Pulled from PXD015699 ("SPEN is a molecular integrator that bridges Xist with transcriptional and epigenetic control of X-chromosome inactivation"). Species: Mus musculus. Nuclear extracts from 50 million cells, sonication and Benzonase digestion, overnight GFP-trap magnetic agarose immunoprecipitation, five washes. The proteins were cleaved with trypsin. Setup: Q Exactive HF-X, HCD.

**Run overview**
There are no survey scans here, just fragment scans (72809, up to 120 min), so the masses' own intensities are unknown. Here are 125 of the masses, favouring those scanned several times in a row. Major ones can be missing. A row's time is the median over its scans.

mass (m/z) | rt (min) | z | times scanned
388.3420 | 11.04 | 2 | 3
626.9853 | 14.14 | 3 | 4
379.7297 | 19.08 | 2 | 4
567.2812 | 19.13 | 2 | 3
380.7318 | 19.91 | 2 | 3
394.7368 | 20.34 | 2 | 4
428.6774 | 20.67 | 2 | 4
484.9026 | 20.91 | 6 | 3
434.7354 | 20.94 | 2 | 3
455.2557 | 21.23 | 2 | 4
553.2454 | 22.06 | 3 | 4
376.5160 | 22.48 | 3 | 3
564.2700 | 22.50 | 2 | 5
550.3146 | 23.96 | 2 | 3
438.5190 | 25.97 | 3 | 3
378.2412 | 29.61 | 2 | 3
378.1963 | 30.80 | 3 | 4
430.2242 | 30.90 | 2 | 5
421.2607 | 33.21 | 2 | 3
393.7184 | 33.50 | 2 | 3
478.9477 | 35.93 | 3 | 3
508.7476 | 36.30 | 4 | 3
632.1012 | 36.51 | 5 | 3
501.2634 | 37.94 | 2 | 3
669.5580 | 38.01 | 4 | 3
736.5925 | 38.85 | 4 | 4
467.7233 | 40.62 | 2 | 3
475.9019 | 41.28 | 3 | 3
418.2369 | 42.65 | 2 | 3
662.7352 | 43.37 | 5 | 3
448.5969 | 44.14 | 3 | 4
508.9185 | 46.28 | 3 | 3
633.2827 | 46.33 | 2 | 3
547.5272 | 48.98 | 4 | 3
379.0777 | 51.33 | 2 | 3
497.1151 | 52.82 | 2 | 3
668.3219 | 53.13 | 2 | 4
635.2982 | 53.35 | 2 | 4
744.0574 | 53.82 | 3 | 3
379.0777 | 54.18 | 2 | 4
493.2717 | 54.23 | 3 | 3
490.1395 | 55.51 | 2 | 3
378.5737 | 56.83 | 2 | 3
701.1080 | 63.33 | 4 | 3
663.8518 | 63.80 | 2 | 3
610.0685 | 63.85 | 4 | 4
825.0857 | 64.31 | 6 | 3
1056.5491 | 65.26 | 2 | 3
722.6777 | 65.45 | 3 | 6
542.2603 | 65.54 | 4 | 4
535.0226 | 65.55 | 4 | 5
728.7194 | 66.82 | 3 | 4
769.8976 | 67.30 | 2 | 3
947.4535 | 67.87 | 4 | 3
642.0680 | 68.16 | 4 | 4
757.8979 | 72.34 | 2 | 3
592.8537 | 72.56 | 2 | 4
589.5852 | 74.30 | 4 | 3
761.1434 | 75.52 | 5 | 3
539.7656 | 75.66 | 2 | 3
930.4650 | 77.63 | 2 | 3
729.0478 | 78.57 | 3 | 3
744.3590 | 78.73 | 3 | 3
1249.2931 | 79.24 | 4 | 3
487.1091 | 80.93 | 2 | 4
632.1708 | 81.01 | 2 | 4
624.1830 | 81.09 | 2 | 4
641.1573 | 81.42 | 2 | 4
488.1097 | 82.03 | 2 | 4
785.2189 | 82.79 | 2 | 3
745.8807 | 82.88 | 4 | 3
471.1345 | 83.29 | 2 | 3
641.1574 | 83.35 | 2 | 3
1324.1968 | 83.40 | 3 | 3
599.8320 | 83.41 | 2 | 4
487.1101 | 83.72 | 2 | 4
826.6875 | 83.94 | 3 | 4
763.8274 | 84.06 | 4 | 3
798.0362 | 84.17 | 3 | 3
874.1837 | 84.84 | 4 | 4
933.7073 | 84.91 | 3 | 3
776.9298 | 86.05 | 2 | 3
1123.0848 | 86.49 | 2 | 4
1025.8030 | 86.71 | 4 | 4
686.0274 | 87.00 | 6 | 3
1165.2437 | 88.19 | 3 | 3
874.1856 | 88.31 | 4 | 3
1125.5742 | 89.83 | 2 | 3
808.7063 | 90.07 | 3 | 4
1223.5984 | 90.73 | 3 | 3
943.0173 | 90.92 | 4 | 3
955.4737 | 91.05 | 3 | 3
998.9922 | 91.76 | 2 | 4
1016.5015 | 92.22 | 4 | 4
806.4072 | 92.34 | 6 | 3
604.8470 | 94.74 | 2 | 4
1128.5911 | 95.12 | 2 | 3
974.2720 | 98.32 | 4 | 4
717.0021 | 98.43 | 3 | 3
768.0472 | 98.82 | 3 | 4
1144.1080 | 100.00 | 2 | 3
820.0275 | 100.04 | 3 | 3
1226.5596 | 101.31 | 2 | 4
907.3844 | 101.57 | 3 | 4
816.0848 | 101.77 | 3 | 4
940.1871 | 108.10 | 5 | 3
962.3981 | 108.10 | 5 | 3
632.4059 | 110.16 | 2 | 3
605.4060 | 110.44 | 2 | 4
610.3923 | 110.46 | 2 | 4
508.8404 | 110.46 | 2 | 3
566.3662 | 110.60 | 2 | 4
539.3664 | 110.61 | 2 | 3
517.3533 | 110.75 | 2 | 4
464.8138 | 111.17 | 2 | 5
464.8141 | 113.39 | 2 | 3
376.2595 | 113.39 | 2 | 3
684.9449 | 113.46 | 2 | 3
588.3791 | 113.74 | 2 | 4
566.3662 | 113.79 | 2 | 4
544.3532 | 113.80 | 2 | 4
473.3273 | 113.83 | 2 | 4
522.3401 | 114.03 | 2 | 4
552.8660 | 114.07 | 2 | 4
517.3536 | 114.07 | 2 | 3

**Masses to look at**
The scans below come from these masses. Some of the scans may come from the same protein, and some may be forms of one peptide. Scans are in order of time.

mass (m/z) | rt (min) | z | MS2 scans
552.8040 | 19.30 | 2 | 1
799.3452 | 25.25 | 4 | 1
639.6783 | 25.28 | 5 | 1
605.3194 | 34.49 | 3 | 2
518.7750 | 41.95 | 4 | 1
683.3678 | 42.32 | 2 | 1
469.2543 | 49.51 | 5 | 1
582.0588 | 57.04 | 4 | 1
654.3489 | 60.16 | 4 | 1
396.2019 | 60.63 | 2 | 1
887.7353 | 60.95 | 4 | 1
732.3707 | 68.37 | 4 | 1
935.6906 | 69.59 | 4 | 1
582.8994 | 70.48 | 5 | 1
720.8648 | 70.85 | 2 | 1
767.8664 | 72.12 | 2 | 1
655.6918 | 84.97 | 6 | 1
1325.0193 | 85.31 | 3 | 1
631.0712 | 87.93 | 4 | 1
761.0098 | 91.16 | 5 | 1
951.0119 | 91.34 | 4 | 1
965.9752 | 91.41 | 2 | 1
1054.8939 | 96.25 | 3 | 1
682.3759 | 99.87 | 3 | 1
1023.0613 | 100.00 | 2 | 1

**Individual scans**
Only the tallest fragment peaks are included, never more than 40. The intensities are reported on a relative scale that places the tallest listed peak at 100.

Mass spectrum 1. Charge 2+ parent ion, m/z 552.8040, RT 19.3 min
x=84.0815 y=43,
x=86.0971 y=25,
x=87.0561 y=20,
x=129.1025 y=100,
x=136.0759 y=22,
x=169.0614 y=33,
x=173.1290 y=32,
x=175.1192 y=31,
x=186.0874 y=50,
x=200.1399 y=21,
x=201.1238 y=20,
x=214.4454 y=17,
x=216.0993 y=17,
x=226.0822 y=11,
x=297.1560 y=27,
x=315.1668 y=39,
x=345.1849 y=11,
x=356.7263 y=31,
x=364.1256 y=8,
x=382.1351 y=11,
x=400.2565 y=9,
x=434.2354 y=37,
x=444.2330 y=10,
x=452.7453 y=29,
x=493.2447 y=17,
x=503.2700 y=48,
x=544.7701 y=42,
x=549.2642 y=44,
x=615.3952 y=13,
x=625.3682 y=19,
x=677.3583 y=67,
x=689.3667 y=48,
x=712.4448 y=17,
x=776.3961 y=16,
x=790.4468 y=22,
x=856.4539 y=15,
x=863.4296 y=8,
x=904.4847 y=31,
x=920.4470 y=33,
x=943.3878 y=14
Fragment matches: {"175.1192": "y1", "434.2354": "y4", "549.2642": "y5", "677.3583": "y6", "790.4468": "y7", "904.4847": "y8", "452.7453": "y8^2", "503.2700": "y9^2", "201.1238": "b2", "315.1668": "b3", "444.2330": "y8-17^2", "297.1560": "b3-18", "173.1290": "a2", "216.0993": "TN internal", "84.0815": "imm. K-17", "86.0971": "imm. L/I", "87.0561": "imm. N"}
Best hit: VTNIKDGTTR
Confidence: 0.99
Protein: Argininosuccinate synthase (Ass1, P16460)

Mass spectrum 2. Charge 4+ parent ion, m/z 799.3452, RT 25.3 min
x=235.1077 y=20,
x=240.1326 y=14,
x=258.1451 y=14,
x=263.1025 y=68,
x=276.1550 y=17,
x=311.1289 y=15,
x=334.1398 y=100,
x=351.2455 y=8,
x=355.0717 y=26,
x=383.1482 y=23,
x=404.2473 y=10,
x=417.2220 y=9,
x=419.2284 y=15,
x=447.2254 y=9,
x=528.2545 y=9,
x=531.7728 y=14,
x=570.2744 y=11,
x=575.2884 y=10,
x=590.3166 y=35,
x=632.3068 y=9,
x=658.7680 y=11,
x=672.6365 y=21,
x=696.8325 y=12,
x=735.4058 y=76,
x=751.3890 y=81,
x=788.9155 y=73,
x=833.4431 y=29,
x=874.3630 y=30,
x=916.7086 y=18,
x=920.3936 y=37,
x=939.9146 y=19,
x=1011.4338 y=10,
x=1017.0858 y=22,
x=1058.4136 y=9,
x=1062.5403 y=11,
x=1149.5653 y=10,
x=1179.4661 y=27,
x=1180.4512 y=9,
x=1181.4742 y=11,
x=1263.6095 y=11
Fragment matches: {"276.1550": "y2", "404.2473": "y3", "590.3166": "y5", "833.4431": "y7", "417.2220": "y7^2", "1062.5403": "y9", "531.7728": "y9^2", "1149.5653": "y10", "575.2884": "y10^2", "1263.6095": "y11", "632.3068": "y11^2", "696.8325": "y12^2", "939.9146": "y16^2", "672.6365": "y17^3", "916.7086": "y24^3", "263.1025": "b2", "334.1398": "b3", "447.2254": "b4", "920.3936": "b8", "1179.4661": "b11", "658.7680": "b12^2", "1181.4742": "b21^2", "258.1451": "y2-18", "1058.4136": "b19-17^2", "235.1077": "a2", "419.2284": "a4"}
Best hit: FDALKDDDSGDHDQNEENSTQKDGEKEK
Confidence: 0.99
Protein: Eukaryotic translation initiation factor 4E type 2 (Eif4e2, Q8BMB3)

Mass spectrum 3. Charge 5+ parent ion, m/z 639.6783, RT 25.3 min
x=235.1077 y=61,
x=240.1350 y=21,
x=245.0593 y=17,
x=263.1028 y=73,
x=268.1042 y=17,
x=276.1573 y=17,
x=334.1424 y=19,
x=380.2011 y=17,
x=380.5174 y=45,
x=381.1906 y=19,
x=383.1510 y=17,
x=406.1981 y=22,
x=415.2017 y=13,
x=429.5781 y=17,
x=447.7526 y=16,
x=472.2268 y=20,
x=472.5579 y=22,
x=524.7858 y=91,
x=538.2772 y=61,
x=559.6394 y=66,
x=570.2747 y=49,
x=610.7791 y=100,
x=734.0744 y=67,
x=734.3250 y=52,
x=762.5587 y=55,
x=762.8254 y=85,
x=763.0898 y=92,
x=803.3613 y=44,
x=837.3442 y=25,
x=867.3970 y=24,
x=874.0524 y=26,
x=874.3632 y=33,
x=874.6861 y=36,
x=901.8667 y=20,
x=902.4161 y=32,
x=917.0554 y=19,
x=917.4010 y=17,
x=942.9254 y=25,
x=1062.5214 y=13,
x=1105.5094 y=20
The same neutral mass as scan 2, in a different charge state and at about the same time. Shared peaks include that scan's b2, b3 and y2.
Fragment matches: {"276.1573": "y2", "263.1028": "b2", "334.1424": "b3", "837.3442": "b15^2", "901.8667": "b16^2", "235.1077": "a2"}
Best hit: FDALKDDDSGDHDQNEENSTQKDGEKEK
Confidence: 0.60
Protein: Eukaryotic translation initiation factor 4E type 2 (Eif4e2, Q8BMB3), if the peptide is right

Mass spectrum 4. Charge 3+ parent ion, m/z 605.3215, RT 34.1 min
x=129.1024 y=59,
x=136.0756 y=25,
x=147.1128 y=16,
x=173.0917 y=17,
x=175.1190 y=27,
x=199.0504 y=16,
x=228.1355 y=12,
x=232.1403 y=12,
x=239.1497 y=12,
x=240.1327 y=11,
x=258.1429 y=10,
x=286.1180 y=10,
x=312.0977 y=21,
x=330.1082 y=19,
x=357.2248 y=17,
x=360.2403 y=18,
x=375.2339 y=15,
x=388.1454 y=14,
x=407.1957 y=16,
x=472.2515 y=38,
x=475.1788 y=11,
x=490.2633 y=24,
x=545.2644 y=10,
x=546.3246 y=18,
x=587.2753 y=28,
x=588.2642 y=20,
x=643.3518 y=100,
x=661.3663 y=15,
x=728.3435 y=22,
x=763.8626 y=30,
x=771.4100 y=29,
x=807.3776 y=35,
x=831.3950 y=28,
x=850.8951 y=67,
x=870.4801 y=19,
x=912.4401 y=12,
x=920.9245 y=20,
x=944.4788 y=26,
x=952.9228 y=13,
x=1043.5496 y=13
Fragment matches: {"175.1190": "y1", "643.3518": "y6", "771.4100": "y7", "870.4801": "y8", "545.2644": "b5", "831.3950": "b8", "944.4788": "b9", "1043.5496": "b10", "407.1957": "b8-18^2", "240.1327": "SVA-18 internal", "258.1429": "SVA internal"}
Best hit: TSRAEGQTLVQPSVANR
Confidence: 0.90
Protein: Plakophilin-4 (Pkp4, Q68FH0)

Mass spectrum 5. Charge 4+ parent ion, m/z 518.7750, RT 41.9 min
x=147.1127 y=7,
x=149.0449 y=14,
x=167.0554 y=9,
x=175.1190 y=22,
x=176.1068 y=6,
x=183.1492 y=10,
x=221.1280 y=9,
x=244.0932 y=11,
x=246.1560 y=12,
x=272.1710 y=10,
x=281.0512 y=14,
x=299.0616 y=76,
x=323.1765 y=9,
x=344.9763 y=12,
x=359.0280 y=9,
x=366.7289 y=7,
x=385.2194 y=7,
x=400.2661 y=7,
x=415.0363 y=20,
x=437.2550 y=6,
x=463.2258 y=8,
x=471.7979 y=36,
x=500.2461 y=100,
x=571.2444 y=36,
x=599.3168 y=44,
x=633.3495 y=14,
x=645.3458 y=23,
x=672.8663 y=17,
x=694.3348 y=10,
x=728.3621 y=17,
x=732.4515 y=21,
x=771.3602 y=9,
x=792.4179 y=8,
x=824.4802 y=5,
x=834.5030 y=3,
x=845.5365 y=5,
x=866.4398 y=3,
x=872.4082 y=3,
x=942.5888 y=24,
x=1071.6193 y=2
Fragment matches: {"175.1190": "y1", "272.1710": "y2", "400.2661": "y3", "732.4515": "y6", "366.7289": "y6^2", "845.5365": "y7", "942.5888": "y8", "471.7979": "y8^2", "672.8663": "y12^2", "385.2194": "b3", "500.2461": "b4", "599.3168": "b5", "728.3621": "b6"}
Best hit: RDLDVEGTDEPIFGKKPR
Confidence: 0.99
Protein: Exosome RNA helicase MTR4 (Mtrex, Q9CZU3)

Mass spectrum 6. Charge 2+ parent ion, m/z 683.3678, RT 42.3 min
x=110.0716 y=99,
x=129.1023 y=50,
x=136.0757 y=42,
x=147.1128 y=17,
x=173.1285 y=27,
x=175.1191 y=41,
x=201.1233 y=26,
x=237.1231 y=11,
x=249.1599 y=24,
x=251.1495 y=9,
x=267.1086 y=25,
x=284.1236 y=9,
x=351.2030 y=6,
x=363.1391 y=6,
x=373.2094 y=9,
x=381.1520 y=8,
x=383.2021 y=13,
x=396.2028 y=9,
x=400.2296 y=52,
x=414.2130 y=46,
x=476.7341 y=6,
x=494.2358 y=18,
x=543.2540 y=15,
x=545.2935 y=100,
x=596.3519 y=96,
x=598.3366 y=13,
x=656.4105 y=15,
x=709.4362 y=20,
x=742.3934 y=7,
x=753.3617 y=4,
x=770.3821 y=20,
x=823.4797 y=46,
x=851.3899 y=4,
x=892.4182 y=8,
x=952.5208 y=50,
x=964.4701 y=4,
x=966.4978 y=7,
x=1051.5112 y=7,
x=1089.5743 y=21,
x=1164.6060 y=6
Fragment matches: {"175.1191": "y1", "400.2296": "y3", "596.3519": "y5", "709.4362": "y6", "823.4797": "y7", "952.5208": "y8", "1089.5743": "y9", "545.2935": "y9^2", "414.2130": "b3", "543.2540": "b4", "770.3821": "b6", "966.4978": "b8", "383.2021": "y3-17", "396.2028": "b3-18", "753.3617": "b6-17", "249.1599": "a2", "251.1495": "LH internal", "267.1086": "HE internal", "363.1391": "HEN-18 internal", "381.1520": "HEN internal", "494.2358": "LHEN internal", "110.0716": "imm. H", "136.0757": "imm. Y"}
Best hit: YLHENLPVPQR
Confidence: 0.99
Protein: Delta-1-pyrroline-5-carboxylate synthase (Aldh18a1, Q9Z110)

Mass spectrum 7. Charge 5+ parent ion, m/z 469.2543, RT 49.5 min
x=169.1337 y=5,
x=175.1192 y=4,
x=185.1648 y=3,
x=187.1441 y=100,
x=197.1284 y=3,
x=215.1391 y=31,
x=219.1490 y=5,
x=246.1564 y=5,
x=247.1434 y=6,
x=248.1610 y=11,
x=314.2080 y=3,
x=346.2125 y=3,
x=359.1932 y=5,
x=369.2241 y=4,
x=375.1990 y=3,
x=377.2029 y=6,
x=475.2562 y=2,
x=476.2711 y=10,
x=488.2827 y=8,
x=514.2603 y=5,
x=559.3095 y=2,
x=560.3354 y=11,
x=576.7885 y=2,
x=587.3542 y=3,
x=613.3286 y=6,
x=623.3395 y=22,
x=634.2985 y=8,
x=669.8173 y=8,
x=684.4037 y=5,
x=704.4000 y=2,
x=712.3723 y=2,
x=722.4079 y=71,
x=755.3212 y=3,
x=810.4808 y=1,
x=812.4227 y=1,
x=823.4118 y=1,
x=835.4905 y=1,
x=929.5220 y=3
Fragment matches: {"175.1192": "y1", "246.1564": "y2", "375.1990": "y3", "488.2827": "y4", "587.3542": "y5", "684.4037": "y6"}
Best hit: QALHSGQNHLKEMAIPVLEAR
Confidence: 0.90
Protein: Delta-1-pyrroline-5-carboxylate synthase (Aldh18a1, Q9Z110)
Looks chimeric with: TIVFVETK [z=2] - b2 215.1391, y2 248.1610, b3 314.2080, y3 377.2029, y4 476.2711, y5 623.3395, y6 722.4079, y7 835.4905

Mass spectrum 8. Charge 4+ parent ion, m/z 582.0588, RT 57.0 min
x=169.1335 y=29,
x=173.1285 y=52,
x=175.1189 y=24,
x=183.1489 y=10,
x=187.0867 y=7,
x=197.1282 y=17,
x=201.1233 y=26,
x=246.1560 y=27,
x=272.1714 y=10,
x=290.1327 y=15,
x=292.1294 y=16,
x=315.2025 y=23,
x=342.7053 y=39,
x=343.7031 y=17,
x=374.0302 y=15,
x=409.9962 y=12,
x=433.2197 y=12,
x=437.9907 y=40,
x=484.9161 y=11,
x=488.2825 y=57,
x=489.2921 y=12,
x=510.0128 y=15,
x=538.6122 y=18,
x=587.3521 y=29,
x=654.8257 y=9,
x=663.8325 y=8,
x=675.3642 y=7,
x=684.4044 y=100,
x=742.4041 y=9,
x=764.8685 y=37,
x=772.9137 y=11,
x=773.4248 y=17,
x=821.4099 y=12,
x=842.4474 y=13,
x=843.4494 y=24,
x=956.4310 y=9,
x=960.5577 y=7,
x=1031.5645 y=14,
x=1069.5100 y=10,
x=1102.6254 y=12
Compared with scan 7, this peptide measures about 17.03 Da lighter. Shared peaks include that scan's y1, y2, y4, y5 and y6.
Fragment matches: {"175.1189": "y1", "246.1560": "y2", "488.2825": "y4", "587.3521": "y5", "684.4044": "y6", "342.7053": "y6^2", "433.2197": "b4", "956.4310": "b9", "1069.5100": "b10", "663.8325": "b12^2", "764.8685": "b14^2", "821.4099": "b15^2", "654.8257": "b12-18^2", "169.1335": "PV-28 internal", "197.1282": "PV internal"}
Best hit: (-17.03)-QALHSGQNHLKEMAIPVLEAR
Confidence: 0.99
Protein: Delta-1-pyrroline-5-carboxylate synthase (Aldh18a1, Q9Z110)

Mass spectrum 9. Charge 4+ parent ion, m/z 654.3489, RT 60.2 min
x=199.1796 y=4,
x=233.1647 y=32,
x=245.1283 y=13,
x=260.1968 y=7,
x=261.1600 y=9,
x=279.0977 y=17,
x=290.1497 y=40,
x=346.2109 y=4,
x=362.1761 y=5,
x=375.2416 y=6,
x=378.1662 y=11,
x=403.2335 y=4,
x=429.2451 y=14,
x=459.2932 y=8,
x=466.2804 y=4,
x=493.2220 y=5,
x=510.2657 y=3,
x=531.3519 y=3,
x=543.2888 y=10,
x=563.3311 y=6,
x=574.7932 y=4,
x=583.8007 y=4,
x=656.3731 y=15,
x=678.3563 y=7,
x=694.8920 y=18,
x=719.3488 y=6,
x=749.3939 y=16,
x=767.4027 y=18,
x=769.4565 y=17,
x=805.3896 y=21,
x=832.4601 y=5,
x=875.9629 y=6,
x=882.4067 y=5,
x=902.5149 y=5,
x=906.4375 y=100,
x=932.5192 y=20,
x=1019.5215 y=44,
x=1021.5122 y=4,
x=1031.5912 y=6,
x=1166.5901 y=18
Fragment matches: {"260.1968": "y2", "531.3519": "y5", "902.5149": "y8", "694.8920": "y12^2", "875.9629": "y16^2", "767.4027": "b8", "678.3563": "b7-18", "749.3939": "b8-18"}
Best hit: TVLHTGSAPSSSTPFNKEELSAILK
Confidence: 0.90
Protein: Chromodomain-helicase-DNA-binding protein 1 (Chd1, P40201)

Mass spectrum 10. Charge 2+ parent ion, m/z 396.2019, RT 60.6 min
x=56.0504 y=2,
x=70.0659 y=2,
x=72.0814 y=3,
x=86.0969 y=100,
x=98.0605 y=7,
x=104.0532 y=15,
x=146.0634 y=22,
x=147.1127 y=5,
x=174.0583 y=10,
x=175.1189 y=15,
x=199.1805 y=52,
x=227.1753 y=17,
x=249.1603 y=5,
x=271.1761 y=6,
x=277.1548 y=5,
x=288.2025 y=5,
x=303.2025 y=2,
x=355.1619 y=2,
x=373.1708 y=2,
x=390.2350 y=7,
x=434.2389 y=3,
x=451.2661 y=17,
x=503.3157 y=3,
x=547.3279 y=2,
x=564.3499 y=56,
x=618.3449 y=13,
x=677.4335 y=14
Fragment matches: {"147.1127": "y1", "303.2025": "y3", "390.2350": "y4", "503.3157": "y5", "618.3449": "y6", "174.0583": "b1", "146.0634": "a1", "373.1708": "DLSG internal", "72.0814": "imm. V", "86.0969": "imm. L/I", "104.0532": "imm. M"}
Best hit: (+42.01)-MDLSGVK
Confidence: 0.99
Protein: RNA-binding protein with serine-rich domain 1 (Rnps1, Q99M28)

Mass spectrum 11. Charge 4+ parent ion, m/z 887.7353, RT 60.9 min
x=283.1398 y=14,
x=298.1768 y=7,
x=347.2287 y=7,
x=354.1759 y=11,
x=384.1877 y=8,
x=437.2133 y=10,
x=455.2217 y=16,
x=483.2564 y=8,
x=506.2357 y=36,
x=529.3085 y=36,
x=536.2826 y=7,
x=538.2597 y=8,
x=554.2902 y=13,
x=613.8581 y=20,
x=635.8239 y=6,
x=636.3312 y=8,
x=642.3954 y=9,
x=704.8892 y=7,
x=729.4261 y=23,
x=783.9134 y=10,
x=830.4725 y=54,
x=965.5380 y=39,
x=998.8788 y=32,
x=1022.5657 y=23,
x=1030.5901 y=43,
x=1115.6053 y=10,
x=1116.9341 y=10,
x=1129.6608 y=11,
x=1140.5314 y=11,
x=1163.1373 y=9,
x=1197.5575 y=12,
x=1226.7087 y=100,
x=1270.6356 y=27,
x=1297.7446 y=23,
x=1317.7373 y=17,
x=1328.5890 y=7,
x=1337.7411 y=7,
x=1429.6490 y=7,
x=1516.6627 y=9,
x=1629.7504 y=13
Fragment matches: {"529.3085": "y5", "642.3954": "y6", "729.4261": "y7", "830.4725": "y8", "1030.5901": "y10", "1129.6608": "y11", "1226.7087": "y12", "613.8581": "y12^2", "1297.7446": "y13", "1163.1373": "y23^2", "1317.7373": "y26^2", "998.8788": "y30^3", "1022.5657": "y31^3", "483.2564": "b5", "554.2902": "b6", "536.2826": "b6-18", "283.1398": "GPQ internal", "298.1768": "PVT internal", "354.1759": "GPQA internal", "384.1877": "TGPQ internal", "455.2217": "PASQA internal"}
Best hit: VTGPQATTGTPLVTMRPASQAGKAPVTVTSLPASVR
Confidence: 0.90
Protein: Host cell factor 1 (Hcfc1, Q61191)

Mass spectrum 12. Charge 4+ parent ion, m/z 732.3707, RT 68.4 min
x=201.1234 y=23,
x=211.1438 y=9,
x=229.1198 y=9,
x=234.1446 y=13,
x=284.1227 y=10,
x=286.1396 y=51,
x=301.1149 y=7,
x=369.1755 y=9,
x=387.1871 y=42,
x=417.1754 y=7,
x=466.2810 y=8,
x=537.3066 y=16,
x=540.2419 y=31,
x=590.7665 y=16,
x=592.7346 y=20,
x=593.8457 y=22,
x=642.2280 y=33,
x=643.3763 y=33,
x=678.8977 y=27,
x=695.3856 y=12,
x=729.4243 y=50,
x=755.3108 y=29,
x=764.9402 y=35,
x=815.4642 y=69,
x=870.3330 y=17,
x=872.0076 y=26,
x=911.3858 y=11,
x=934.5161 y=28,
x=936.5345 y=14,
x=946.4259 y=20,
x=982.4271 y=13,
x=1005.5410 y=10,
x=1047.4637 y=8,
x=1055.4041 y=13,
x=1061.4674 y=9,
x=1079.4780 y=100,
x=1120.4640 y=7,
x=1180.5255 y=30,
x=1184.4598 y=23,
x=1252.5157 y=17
Fragment matches: {"466.2810": "y4", "537.3066": "y9^2", "593.8457": "y10^2", "643.3763": "y11^2", "678.8977": "y12^2", "729.4243": "y13^2", "764.9402": "y14^2", "815.4642": "y15^2", "872.0076": "y16^2", "936.5345": "y17^2", "642.2280": "b6", "755.3108": "b7", "870.3330": "b8", "1055.4041": "b10", "1184.4598": "b11", "592.7346": "b11^2", "1120.4640": "b11-64", "201.1234": "ID-28 internal", "229.1198": "ID internal", "286.1396": "IDG internal", "301.1149": "DGQ internal"}
Best hit: HM(+15.99)DGGQIDGQEITATAVLAPWPRPPPR
Confidence: 0.99
Protein: RNA-binding protein with serine-rich domain 1 (Rnps1, Q99M28)

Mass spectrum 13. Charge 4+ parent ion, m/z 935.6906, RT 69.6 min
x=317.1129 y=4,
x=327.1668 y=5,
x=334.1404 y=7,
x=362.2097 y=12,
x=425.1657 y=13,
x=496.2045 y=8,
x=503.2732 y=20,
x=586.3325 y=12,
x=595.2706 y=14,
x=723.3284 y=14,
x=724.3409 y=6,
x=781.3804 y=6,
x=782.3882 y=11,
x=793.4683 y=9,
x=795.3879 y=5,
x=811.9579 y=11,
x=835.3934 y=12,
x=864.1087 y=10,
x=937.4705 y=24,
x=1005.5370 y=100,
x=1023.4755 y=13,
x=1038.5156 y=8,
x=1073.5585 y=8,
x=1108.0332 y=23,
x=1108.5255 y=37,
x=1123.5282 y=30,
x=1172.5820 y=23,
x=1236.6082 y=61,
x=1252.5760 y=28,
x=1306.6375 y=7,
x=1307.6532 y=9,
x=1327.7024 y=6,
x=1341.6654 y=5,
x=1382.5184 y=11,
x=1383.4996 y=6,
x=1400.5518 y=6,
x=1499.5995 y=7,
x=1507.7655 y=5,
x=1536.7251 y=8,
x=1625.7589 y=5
Fragment matches: {"1005.5370": "y8", "503.2732": "y8^2", "1252.5760": "y23^2", "835.3934": "y23^3", "1123.5282": "b10", "1236.6082": "b11", "1023.4755": "b19^2", "781.3804": "y14-18^2", "327.1668": "b4-18", "795.3879": "b8-18", "425.1657": "PPDD internal", "496.2045": "PPDDA internal", "595.2706": "PPDDAV internal"}
Best hit: GTSVMVTHYFLPPDDAVQSDDDSGTVPDYNQLKK
Confidence: 0.60
Protein: Host cell factor 1 (Hcfc1, Q61191), if the peptide is right

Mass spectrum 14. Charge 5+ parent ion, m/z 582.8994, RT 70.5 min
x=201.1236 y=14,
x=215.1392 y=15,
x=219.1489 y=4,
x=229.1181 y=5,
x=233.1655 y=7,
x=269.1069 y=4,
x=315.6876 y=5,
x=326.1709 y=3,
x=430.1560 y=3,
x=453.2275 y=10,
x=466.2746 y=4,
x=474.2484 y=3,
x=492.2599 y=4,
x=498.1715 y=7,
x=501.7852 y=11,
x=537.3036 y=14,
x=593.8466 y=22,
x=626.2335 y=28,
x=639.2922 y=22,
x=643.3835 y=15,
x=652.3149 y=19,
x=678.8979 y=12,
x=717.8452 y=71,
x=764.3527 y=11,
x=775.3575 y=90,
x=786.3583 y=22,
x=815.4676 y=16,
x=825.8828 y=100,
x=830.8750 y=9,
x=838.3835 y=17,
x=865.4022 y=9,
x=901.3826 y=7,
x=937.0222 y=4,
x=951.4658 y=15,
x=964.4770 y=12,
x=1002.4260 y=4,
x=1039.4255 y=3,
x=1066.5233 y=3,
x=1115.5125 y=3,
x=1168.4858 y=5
Against scan 12, the neutral mass is about 15.99 Da lighter. The peaks in common include that scan's y4, y9^2, y10^2, y11^2, y12^2 and y15^2. Shifted by that mass: that scan's b6 to 626.2335, b10 to 1039.4255.
Fragment matches: {"466.2746": "y4", "501.7852": "y8^2", "537.3036": "y9^2", "593.8466": "y10^2", "643.3835": "y11^2", "678.8979": "y12^2", "815.4676": "y15^2", "269.1069": "b2", "498.1715": "b5", "626.2335": "b6", "1039.4255": "b10", "430.1560": "DGQE internal"}
Best hit: HMDGGQIDGQEITATAVLAPWPRPPPR
Confidence: 0.90
Protein: RNA-binding protein with serine-rich domain 1 (Rnps1, Q99M28)

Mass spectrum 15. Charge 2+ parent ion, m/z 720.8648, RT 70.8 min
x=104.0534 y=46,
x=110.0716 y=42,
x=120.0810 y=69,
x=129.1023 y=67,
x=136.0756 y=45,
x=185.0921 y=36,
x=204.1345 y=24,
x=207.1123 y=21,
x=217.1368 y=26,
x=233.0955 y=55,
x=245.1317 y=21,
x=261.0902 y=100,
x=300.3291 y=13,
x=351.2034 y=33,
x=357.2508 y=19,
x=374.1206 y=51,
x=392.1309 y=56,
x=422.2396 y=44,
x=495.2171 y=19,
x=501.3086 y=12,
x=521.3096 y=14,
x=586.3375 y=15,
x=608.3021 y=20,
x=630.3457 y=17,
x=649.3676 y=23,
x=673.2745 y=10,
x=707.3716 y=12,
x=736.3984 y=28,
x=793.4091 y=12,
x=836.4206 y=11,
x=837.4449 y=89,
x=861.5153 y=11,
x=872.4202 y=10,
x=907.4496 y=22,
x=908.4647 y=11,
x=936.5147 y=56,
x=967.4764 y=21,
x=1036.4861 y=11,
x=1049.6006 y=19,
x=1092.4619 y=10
Fragment matches: {"204.1345": "y2", "351.2034": "y3", "422.2396": "y4", "521.3096": "y5", "649.3676": "y7", "736.3984": "y8", "837.4449": "y9", "936.5147": "y10", "1049.6006": "y11", "261.0902": "b2", "392.1309": "b3", "129.1023": "y1-18", "374.1206": "b3-18", "233.0955": "a2", "217.1368": "ML-28 internal", "245.1317": "ML internal", "104.0534": "imm. M", "120.0810": "imm. F"}
Best hit: EMMLVTSGAVAFGK
Confidence: 0.99
Protein: Delta-1-pyrroline-5-carboxylate synthase (Aldh18a1, Q9Z110)

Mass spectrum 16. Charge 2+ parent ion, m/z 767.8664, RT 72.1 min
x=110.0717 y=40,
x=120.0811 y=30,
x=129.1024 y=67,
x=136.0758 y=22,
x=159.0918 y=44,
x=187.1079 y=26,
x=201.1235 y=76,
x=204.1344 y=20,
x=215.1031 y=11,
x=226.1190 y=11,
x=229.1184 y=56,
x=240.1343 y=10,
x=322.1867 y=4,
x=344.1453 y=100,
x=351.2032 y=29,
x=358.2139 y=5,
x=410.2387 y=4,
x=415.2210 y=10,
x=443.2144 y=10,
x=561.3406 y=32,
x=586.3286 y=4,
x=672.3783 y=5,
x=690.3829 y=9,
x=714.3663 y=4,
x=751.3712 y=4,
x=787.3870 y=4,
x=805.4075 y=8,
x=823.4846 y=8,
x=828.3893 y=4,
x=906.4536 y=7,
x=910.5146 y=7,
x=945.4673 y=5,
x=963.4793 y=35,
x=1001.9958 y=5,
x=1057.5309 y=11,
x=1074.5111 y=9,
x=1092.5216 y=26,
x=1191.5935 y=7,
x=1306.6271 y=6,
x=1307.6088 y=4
Fragment matches: {"204.1344": "y2", "351.2032": "y3", "561.3406": "y5", "690.3829": "y6", "805.4075": "y7", "906.4536": "y8", "963.4793": "y9", "1092.5216": "y10", "1191.5935": "y11", "1306.6271": "y12", "229.1184": "b2", "344.1453": "b3", "443.2144": "b4", "129.1024": "y1-18", "187.1079": "y2-17", "672.3783": "y6-18", "945.4673": "y9-18", "1074.5111": "y10-18", "201.1235": "a2", "415.2210": "a4", "215.1031": "DV internal", "358.2139": "PIF internal", "120.0811": "imm. F"}
Best hit: DLDVEGTDEPIFGK
Confidence: 0.99
Protein: Exosome RNA helicase MTR4 (Mtrex, Q9CZU3)

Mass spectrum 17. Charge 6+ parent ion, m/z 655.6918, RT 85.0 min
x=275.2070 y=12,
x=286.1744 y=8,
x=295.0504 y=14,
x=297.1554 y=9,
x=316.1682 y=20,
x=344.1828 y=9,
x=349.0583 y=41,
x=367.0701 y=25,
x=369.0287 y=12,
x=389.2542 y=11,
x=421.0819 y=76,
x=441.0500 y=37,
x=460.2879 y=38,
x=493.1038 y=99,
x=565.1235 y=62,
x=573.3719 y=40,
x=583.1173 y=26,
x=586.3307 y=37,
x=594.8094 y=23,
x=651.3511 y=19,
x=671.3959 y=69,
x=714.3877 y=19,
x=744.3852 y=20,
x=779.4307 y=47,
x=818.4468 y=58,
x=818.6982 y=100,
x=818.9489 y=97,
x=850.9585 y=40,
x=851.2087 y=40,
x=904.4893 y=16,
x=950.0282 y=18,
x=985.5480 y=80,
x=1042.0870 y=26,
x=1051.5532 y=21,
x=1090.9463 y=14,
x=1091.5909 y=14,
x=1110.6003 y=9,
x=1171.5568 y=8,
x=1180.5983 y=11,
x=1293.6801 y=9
Fragment matches: {"275.2070": "y2", "389.2542": "y3", "460.2879": "y4", "573.3719": "y5", "671.3959": "y11^2", "779.4307": "y13^2", "950.0282": "y16^2", "985.5480": "y17^2", "1042.0870": "y18^2", "316.1682": "b3", "286.1744": "LAT internal", "344.1828": "TLE internal"}
Best hit: MLATLEPEQRAEIINHLADLLTDQREEILLANKK
Confidence: 0.90
Protein: Delta-1-pyrroline-5-carboxylate synthase (Aldh18a1, Q9Z110)

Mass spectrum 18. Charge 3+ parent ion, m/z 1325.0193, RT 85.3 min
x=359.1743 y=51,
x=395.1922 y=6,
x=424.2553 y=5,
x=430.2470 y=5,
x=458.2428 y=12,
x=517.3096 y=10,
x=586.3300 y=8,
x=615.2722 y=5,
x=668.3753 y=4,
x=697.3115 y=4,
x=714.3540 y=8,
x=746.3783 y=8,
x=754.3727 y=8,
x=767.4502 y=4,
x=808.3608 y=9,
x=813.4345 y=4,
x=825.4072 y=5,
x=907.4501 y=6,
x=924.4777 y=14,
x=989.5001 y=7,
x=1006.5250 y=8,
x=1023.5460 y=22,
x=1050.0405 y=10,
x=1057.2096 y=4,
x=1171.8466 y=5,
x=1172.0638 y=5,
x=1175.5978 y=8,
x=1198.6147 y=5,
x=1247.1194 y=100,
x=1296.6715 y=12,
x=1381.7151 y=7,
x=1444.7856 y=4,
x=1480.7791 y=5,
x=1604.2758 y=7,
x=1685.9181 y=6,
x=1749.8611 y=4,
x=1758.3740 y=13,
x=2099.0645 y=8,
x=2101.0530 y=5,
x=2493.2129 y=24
Fragment matches: {"517.3096": "y5", "746.3783": "y7", "989.5001": "y9", "1175.5978": "y11", "1444.7856": "y14", "1685.9181": "y16", "2099.0645": "y20", "1050.0405": "y20^2", "1198.6147": "y23^2", "1247.1194": "y24^2", "1296.6715": "y25^2", "359.1743": "b3", "458.2428": "b4", "668.3753": "b6", "767.4502": "b7", "1381.7151": "b13", "1480.7791": "b14", "430.2470": "a4", "395.1922": "PPAE internal", "424.2553": "NIVP internal"}
Best hit: MNIVPIVNTNDAVVPPAEPNSDLQGVISVKDNDSLAAR
Confidence: 0.90
Protein: a variant or close relative of Delta-1-pyrroline-5-carboxylate synthase (Aldh18a1, Q9Z110)

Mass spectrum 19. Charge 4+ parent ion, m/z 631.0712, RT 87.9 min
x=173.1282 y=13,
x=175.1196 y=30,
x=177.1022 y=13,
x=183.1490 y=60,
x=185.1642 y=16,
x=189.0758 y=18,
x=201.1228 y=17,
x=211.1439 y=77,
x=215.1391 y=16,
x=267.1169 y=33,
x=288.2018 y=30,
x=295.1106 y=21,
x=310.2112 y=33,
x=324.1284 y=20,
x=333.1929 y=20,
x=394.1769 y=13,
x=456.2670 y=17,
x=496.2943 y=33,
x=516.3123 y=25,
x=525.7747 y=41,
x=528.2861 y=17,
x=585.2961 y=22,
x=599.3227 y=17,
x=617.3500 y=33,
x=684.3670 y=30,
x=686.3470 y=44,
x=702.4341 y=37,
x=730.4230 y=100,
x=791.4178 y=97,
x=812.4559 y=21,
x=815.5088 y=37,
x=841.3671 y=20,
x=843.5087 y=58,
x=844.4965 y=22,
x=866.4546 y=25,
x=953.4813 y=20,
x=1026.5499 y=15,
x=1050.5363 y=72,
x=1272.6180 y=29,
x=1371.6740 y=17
Fragment matches: {"585.2961": "y5", "684.3670": "y6", "812.4559": "y7", "456.2670": "y8^2", "1026.5499": "y9", "1272.6180": "y11", "1371.6740": "y12", "686.3470": "y12^2", "791.4178": "y14^2", "295.1106": "b2", "394.1769": "b3", "841.3671": "b7", "953.4813": "y17-18^2", "267.1169": "a2", "310.2112": "VPL internal"}
Best hit: MYVFGGWVPLVMDDVKVATHEK
Confidence: 0.99
Protein: Host cell factor 1 (Hcfc1, Q61191)

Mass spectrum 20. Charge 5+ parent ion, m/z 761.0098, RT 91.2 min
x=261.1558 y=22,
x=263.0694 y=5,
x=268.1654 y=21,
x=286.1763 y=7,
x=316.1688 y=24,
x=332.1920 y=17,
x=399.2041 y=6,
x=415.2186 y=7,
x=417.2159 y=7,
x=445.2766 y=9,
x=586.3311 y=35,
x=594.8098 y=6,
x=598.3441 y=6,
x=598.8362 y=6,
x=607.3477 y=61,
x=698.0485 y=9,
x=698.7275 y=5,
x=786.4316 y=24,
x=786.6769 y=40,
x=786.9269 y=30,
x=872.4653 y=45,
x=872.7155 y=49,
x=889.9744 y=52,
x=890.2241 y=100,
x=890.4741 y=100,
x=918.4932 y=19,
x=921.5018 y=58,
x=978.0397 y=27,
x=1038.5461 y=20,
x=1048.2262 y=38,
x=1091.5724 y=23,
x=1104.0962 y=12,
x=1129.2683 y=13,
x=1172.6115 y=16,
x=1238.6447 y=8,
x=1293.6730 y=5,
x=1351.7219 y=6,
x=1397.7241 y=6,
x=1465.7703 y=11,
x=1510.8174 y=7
Against scan 17, the neutral mass is about 128.09 Da lighter. Recurring here: scan 17's b3. Shifted by that mass, divided by the ion's charge: that scan's y3 to 261.1558 (y2 here), y4 to 332.1920 (y3 here), y5 to 445.2766 (y4 here), y11^2 to 607.3477 (y10^2 here), y17^2 to 921.5018 (y16^2 here).
Fragment matches: {"261.1558": "y2", "332.1920": "y3", "445.2766": "y4", "607.3477": "y10^2", "921.5018": "y16^2", "978.0397": "y17^2", "698.0485": "y18^3", "1048.2262": "y27^3", "316.1688": "b3", "417.2159": "b4", "598.3441": "y10-18^2", "598.8362": "y10-17^2", "399.2041": "b4-18", "268.1654": "LAT-18 internal", "286.1763": "LAT internal", "415.2186": "ATLE internal"}
Best hit: MLATLEPEQRAEIINHLADLLTDQREEILLANK
Confidence: 0.90
Protein: Delta-1-pyrroline-5-carboxylate synthase (Aldh18a1, Q9Z110)

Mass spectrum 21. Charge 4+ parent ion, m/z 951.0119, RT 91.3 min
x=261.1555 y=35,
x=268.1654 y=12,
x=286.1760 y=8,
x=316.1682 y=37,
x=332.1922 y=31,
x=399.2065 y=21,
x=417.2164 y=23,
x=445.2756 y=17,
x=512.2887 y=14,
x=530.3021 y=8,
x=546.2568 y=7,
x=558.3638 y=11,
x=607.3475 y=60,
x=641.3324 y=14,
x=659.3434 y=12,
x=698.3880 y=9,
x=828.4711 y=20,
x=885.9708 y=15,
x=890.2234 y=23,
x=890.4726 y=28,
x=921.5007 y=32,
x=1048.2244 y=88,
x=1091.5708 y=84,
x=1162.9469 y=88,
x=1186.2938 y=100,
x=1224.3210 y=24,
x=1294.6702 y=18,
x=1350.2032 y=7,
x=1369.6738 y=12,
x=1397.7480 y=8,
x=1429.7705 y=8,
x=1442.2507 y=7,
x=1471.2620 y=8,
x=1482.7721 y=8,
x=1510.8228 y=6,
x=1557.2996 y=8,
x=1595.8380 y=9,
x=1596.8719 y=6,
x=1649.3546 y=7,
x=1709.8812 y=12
The same neutral mass as scan 20, in a different charge state and at about the same time. The peaks in common include scan 20's b3, b4, y2, y3, y4, y10^2, y16^2 and y27^3.
Fragment matches: {"261.1555": "y2", "332.1922": "y3", "445.2756": "y4", "558.3638": "y5", "607.3475": "y10^2", "1429.7705": "y12", "828.4711": "y14^2", "885.9708": "y15^2", "921.5007": "y16^2", "1048.2244": "y27^3", "1186.2938": "y31^3", "316.1682": "b3", "417.2164": "b4", "530.3021": "b5", "659.3434": "b6", "1369.6738": "b12", "1482.7721": "b13", "1595.8380": "b14", "1709.8812": "b15", "1294.6702": "b23^2", "399.2065": "b4-18", "512.2887": "b5-18", "641.3324": "b6-18", "1350.2032": "b24-17^2", "1557.2996": "b27-17^2", "268.1654": "LAT-18 internal", "286.1760": "LAT internal"}
Best hit: MLATLEPEQRAEIINHLADLLTDQREEILLANK
Confidence: 0.99
Protein: Delta-1-pyrroline-5-carboxylate synthase (Aldh18a1, Q9Z110)

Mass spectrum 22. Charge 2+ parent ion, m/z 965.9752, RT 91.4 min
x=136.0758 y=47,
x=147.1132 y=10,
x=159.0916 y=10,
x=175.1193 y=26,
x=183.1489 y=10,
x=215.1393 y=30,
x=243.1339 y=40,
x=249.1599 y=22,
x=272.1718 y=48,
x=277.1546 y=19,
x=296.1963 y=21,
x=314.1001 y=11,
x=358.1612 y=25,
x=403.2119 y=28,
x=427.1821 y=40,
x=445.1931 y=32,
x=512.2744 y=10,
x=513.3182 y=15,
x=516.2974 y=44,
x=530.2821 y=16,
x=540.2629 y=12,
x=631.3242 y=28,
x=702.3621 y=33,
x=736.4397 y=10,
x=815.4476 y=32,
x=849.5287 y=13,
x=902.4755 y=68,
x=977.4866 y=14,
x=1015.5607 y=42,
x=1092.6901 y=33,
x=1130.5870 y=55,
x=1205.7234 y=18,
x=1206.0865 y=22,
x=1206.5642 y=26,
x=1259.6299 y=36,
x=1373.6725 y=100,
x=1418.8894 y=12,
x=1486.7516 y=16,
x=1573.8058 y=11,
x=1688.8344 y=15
Fragment matches: {"175.1193": "y1", "272.1718": "y2", "403.2119": "y3", "516.2974": "y4", "631.3242": "y5", "702.3621": "y6", "815.4476": "y7", "902.4755": "y8", "1015.5607": "y9", "1130.5870": "y10", "1259.6299": "y11", "1373.6725": "y12", "1486.7516": "y13", "243.1339": "b2", "358.1612": "b3", "445.1931": "b4", "427.1821": "b4-18", "540.2629": "b5-18", "215.1393": "a2"}
Best hit: IEDSINEDLSLADLMPR
Confidence: 0.99
Protein: Exosome RNA helicase MTR4 (Mtrex, Q9CZU3)

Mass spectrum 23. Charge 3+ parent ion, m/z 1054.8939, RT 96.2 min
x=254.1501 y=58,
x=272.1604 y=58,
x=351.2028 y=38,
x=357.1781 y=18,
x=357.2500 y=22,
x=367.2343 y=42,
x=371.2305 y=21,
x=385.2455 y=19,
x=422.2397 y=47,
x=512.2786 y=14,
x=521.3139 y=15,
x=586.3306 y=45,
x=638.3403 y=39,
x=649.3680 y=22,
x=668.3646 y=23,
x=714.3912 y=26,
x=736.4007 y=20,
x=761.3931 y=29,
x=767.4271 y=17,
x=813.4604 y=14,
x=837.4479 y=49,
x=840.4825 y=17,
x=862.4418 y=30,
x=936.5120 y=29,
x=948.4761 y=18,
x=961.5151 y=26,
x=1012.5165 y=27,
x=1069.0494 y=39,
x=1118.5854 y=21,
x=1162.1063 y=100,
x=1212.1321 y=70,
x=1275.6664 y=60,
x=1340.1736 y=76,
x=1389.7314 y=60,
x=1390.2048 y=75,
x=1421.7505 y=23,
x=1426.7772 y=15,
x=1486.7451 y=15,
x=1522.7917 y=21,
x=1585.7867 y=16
Relative to scan 15, the neutral mass is about 1721.94 Da heavier. Shared peaks include scan 15's y3, y4, y5, y7, y8, y9 and y10.
Fragment matches: {"351.2028": "y3", "422.2397": "y4", "521.3139": "y5", "649.3680": "y7", "736.4007": "y8", "837.4479": "y9", "936.5120": "y10", "948.4761": "y18^2", "1012.5165": "y19^2", "1069.0494": "y20^2", "1118.5854": "y21^2", "1162.1063": "y22^2", "1275.6664": "y24^2", "1340.1736": "y25^2", "1389.7314": "y26^2", "272.1604": "b3", "385.2455": "b4", "840.4825": "b8", "254.1501": "b3-18", "367.2343": "b4-18", "357.2500": "a4", "357.1781": "VEQ internal", "371.2305": "ASIV internal"}
Best hit: LASIVEQVSVLQNQGREMMLVTSGAVAFGK
Confidence: 0.99
Protein: Delta-1-pyrroline-5-carboxylate synthase (Aldh18a1, Q9Z110)

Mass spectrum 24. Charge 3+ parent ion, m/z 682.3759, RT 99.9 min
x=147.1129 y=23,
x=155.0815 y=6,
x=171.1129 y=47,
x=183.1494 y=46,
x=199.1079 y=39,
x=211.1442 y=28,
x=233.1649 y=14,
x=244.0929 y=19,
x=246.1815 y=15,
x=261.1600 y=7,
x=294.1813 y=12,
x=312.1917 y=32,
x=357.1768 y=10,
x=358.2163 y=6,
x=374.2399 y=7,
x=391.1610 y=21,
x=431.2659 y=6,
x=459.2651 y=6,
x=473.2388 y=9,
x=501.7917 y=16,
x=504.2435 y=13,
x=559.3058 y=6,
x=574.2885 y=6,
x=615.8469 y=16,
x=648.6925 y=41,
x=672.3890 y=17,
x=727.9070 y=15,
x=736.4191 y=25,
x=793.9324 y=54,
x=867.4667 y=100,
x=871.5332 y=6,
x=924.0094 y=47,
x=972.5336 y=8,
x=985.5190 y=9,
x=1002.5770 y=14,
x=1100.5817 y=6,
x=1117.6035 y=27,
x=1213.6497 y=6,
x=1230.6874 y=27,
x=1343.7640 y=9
Fragment matches: {"147.1129": "y1", "246.1815": "y2", "374.2399": "y3", "871.5332": "y7", "1002.5770": "y8", "501.7917": "y8^2", "1117.6035": "y9", "559.3058": "y9^2", "1230.6874": "y10", "615.8469": "y10^2", "1343.7640": "y11", "672.3890": "y11^2", "736.4191": "y12^2", "793.9324": "y13^2", "867.4667": "y14^2", "924.0094": "y15^2", "972.5336": "y16^2", "648.6925": "y16^3", "199.1079": "b2", "312.1917": "b3", "459.2651": "b4", "574.2885": "b5", "1100.5817": "y9-17", "727.9070": "y12-17^2", "294.1813": "b3-18", "171.1129": "a2", "431.2659": "a4", "183.1494": "PL-28 internal", "211.1442": "PL internal", "233.1649": "LF-28 internal", "244.0929": "DQ internal", "261.1600": "LF internal", "357.1768": "DQI internal", "391.1610": "FDQ internal", "473.2388": "PLFD internal", "504.2435": "LFDQ internal"}
Best hit: TPLFDQIIDMLRVEQVK
Confidence: 0.99
Protein: Delta-1-pyrroline-5-carboxylate synthase (Aldh18a1, Q9Z110)

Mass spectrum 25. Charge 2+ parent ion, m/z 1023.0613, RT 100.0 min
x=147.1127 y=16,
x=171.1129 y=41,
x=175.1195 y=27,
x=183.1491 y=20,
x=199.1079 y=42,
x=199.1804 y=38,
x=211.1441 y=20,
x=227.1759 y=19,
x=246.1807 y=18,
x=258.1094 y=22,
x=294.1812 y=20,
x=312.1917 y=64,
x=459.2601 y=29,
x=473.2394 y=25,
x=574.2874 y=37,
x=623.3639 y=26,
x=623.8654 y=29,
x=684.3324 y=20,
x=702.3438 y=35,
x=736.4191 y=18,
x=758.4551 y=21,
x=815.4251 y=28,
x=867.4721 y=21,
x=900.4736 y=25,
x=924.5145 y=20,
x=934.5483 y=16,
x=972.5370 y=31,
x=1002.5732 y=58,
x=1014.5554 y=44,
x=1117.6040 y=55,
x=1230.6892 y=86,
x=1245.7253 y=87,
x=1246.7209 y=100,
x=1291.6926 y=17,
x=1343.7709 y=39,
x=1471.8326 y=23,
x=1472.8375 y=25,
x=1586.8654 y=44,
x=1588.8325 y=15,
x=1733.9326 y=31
The same neutral mass as scan 24, in a different charge state and at about the same time. The peaks in common include that scan's y2, y8, y9, y10, y11, y12^2, y14^2 and y16^2.
Fragment matches: {"147.1127": "y1", "246.1807": "y2", "758.4551": "y6", "1002.5732": "y8", "1117.6040": "y9", "1230.6892": "y10", "1343.7709": "y11", "1471.8326": "y12", "736.4191": "y12^2", "1586.8654": "y13", "1733.9326": "y14", "867.4721": "y14^2", "972.5370": "y16^2", "199.1079": "b2", "312.1917": "b3", "459.2601": "b4", "574.2874": "b5", "702.3438": "b6", "815.4251": "b7", "900.4736": "b15^2", "294.1812": "b3-18", "684.3324": "b6-18", "171.1129": "a2", "1014.5554": "prec-17^2", "183.1491": "PL-28 internal", "199.1804": "II-28 internal", "211.1441": "PL internal", "227.1759": "II internal", "258.1094": "EQ internal", "473.2394": "PLFD internal", "1472.8375": "y12+i"}
Best hit: TPLFDQIIDMLRVEQVK
Confidence: 0.99
Protein: Delta-1-pyrroline-5-carboxylate synthase (Aldh18a1, Q9Z110)

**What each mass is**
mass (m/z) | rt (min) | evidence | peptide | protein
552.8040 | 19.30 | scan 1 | VTNIKDGTTR | Ass1
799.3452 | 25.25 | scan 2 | FDALKDDDSGDHDQNEENSTQKDGEKEK | Eif4e2
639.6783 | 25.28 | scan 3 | FDALKDDDSGDHDQNEENSTQKDGEKEK (uncertain) | Eif4e2, if the peptide is right
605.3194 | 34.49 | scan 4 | TSRAEGQTLVQPSVANR | Pkp4
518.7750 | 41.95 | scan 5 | RDLDVEGTDEPIFGKKPR | Mtrex
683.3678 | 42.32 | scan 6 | YLHENLPVPQR | Aldh18a1
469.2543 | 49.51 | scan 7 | QALHSGQNHLKEMAIPVLEAR | Aldh18a1
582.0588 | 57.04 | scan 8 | (-17.03)-QALHSGQNHLKEMAIPVLEAR | Aldh18a1
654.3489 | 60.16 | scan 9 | TVLHTGSAPSSSTPFNKEELSAILK | Chd1
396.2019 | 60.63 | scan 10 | (+42.01)-MDLSGVK | Rnps1
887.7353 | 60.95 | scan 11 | VTGPQATTGTPLVTMRPASQAGKAPVTVTSLPASVR | Hcfc1
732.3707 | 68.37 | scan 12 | HM(+15.99)DGGQIDGQEITATAVLAPWPRPPPR | Rnps1
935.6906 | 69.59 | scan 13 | GTSVMVTHYFLPPDDAVQSDDDSGTVPDYNQLKK (uncertain) | Hcfc1, if the peptide is right
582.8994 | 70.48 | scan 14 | HMDGGQIDGQEITATAVLAPWPRPPPR | Rnps1
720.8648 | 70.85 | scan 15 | EMMLVTSGAVAFGK | Aldh18a1
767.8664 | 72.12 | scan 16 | DLDVEGTDEPIFGK | Mtrex
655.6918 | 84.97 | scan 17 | MLATLEPEQRAEIINHLADLLTDQREEILLANKK | Aldh18a1
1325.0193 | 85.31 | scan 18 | MNIVPIVNTNDAVVPPAEPNSDLQGVISVKDNDSLAAR | a variant or close relative of Aldh18a1
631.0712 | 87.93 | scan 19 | MYVFGGWVPLVMDDVKVATHEK | Hcfc1
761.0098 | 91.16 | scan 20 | MLATLEPEQRAEIINHLADLLTDQREEILLANK | Aldh18a1
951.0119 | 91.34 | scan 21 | MLATLEPEQRAEIINHLADLLTDQREEILLANK | Aldh18a1
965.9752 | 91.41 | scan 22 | IEDSINEDLSLADLMPR | Mtrex
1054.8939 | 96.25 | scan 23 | LASIVEQVSVLQNQGREMMLVTSGAVAFGK | Aldh18a1
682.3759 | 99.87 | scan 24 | TPLFDQIIDMLRVEQVK | Aldh18a1
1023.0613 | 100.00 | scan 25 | TPLFDQIIDMLRVEQVK | Aldh18a1

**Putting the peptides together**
- Scans 5, 16 and 22: 3 peptides of Exosome RNA helicase MTR4 (Mtrex, Q9CZU3). These scans cover residues 62-96 of its 1040 residues.
- Scans 6, 7, 8, 15, 17, 18, 20, 21, 23, 24 and 25: 8 peptides of Delta-1-pyrroline-5-carboxylate synthase (Aldh18a1, Q9Z110) or of its close relatives.
- Scans 10, 12 and 14: 2 peptides of RNA-binding protein with serine-rich domain 1 (Rnps1, Q99M28). These scans cover residues 1-7 and 222-248 of its 305 residues.
- Scans 11 and 19: 2 peptides of Host cell factor 1 (Hcfc1, Q61191). These scans cover residues 267-288 and 489-524 of its 2045 residues. Scan 13 may belong here too.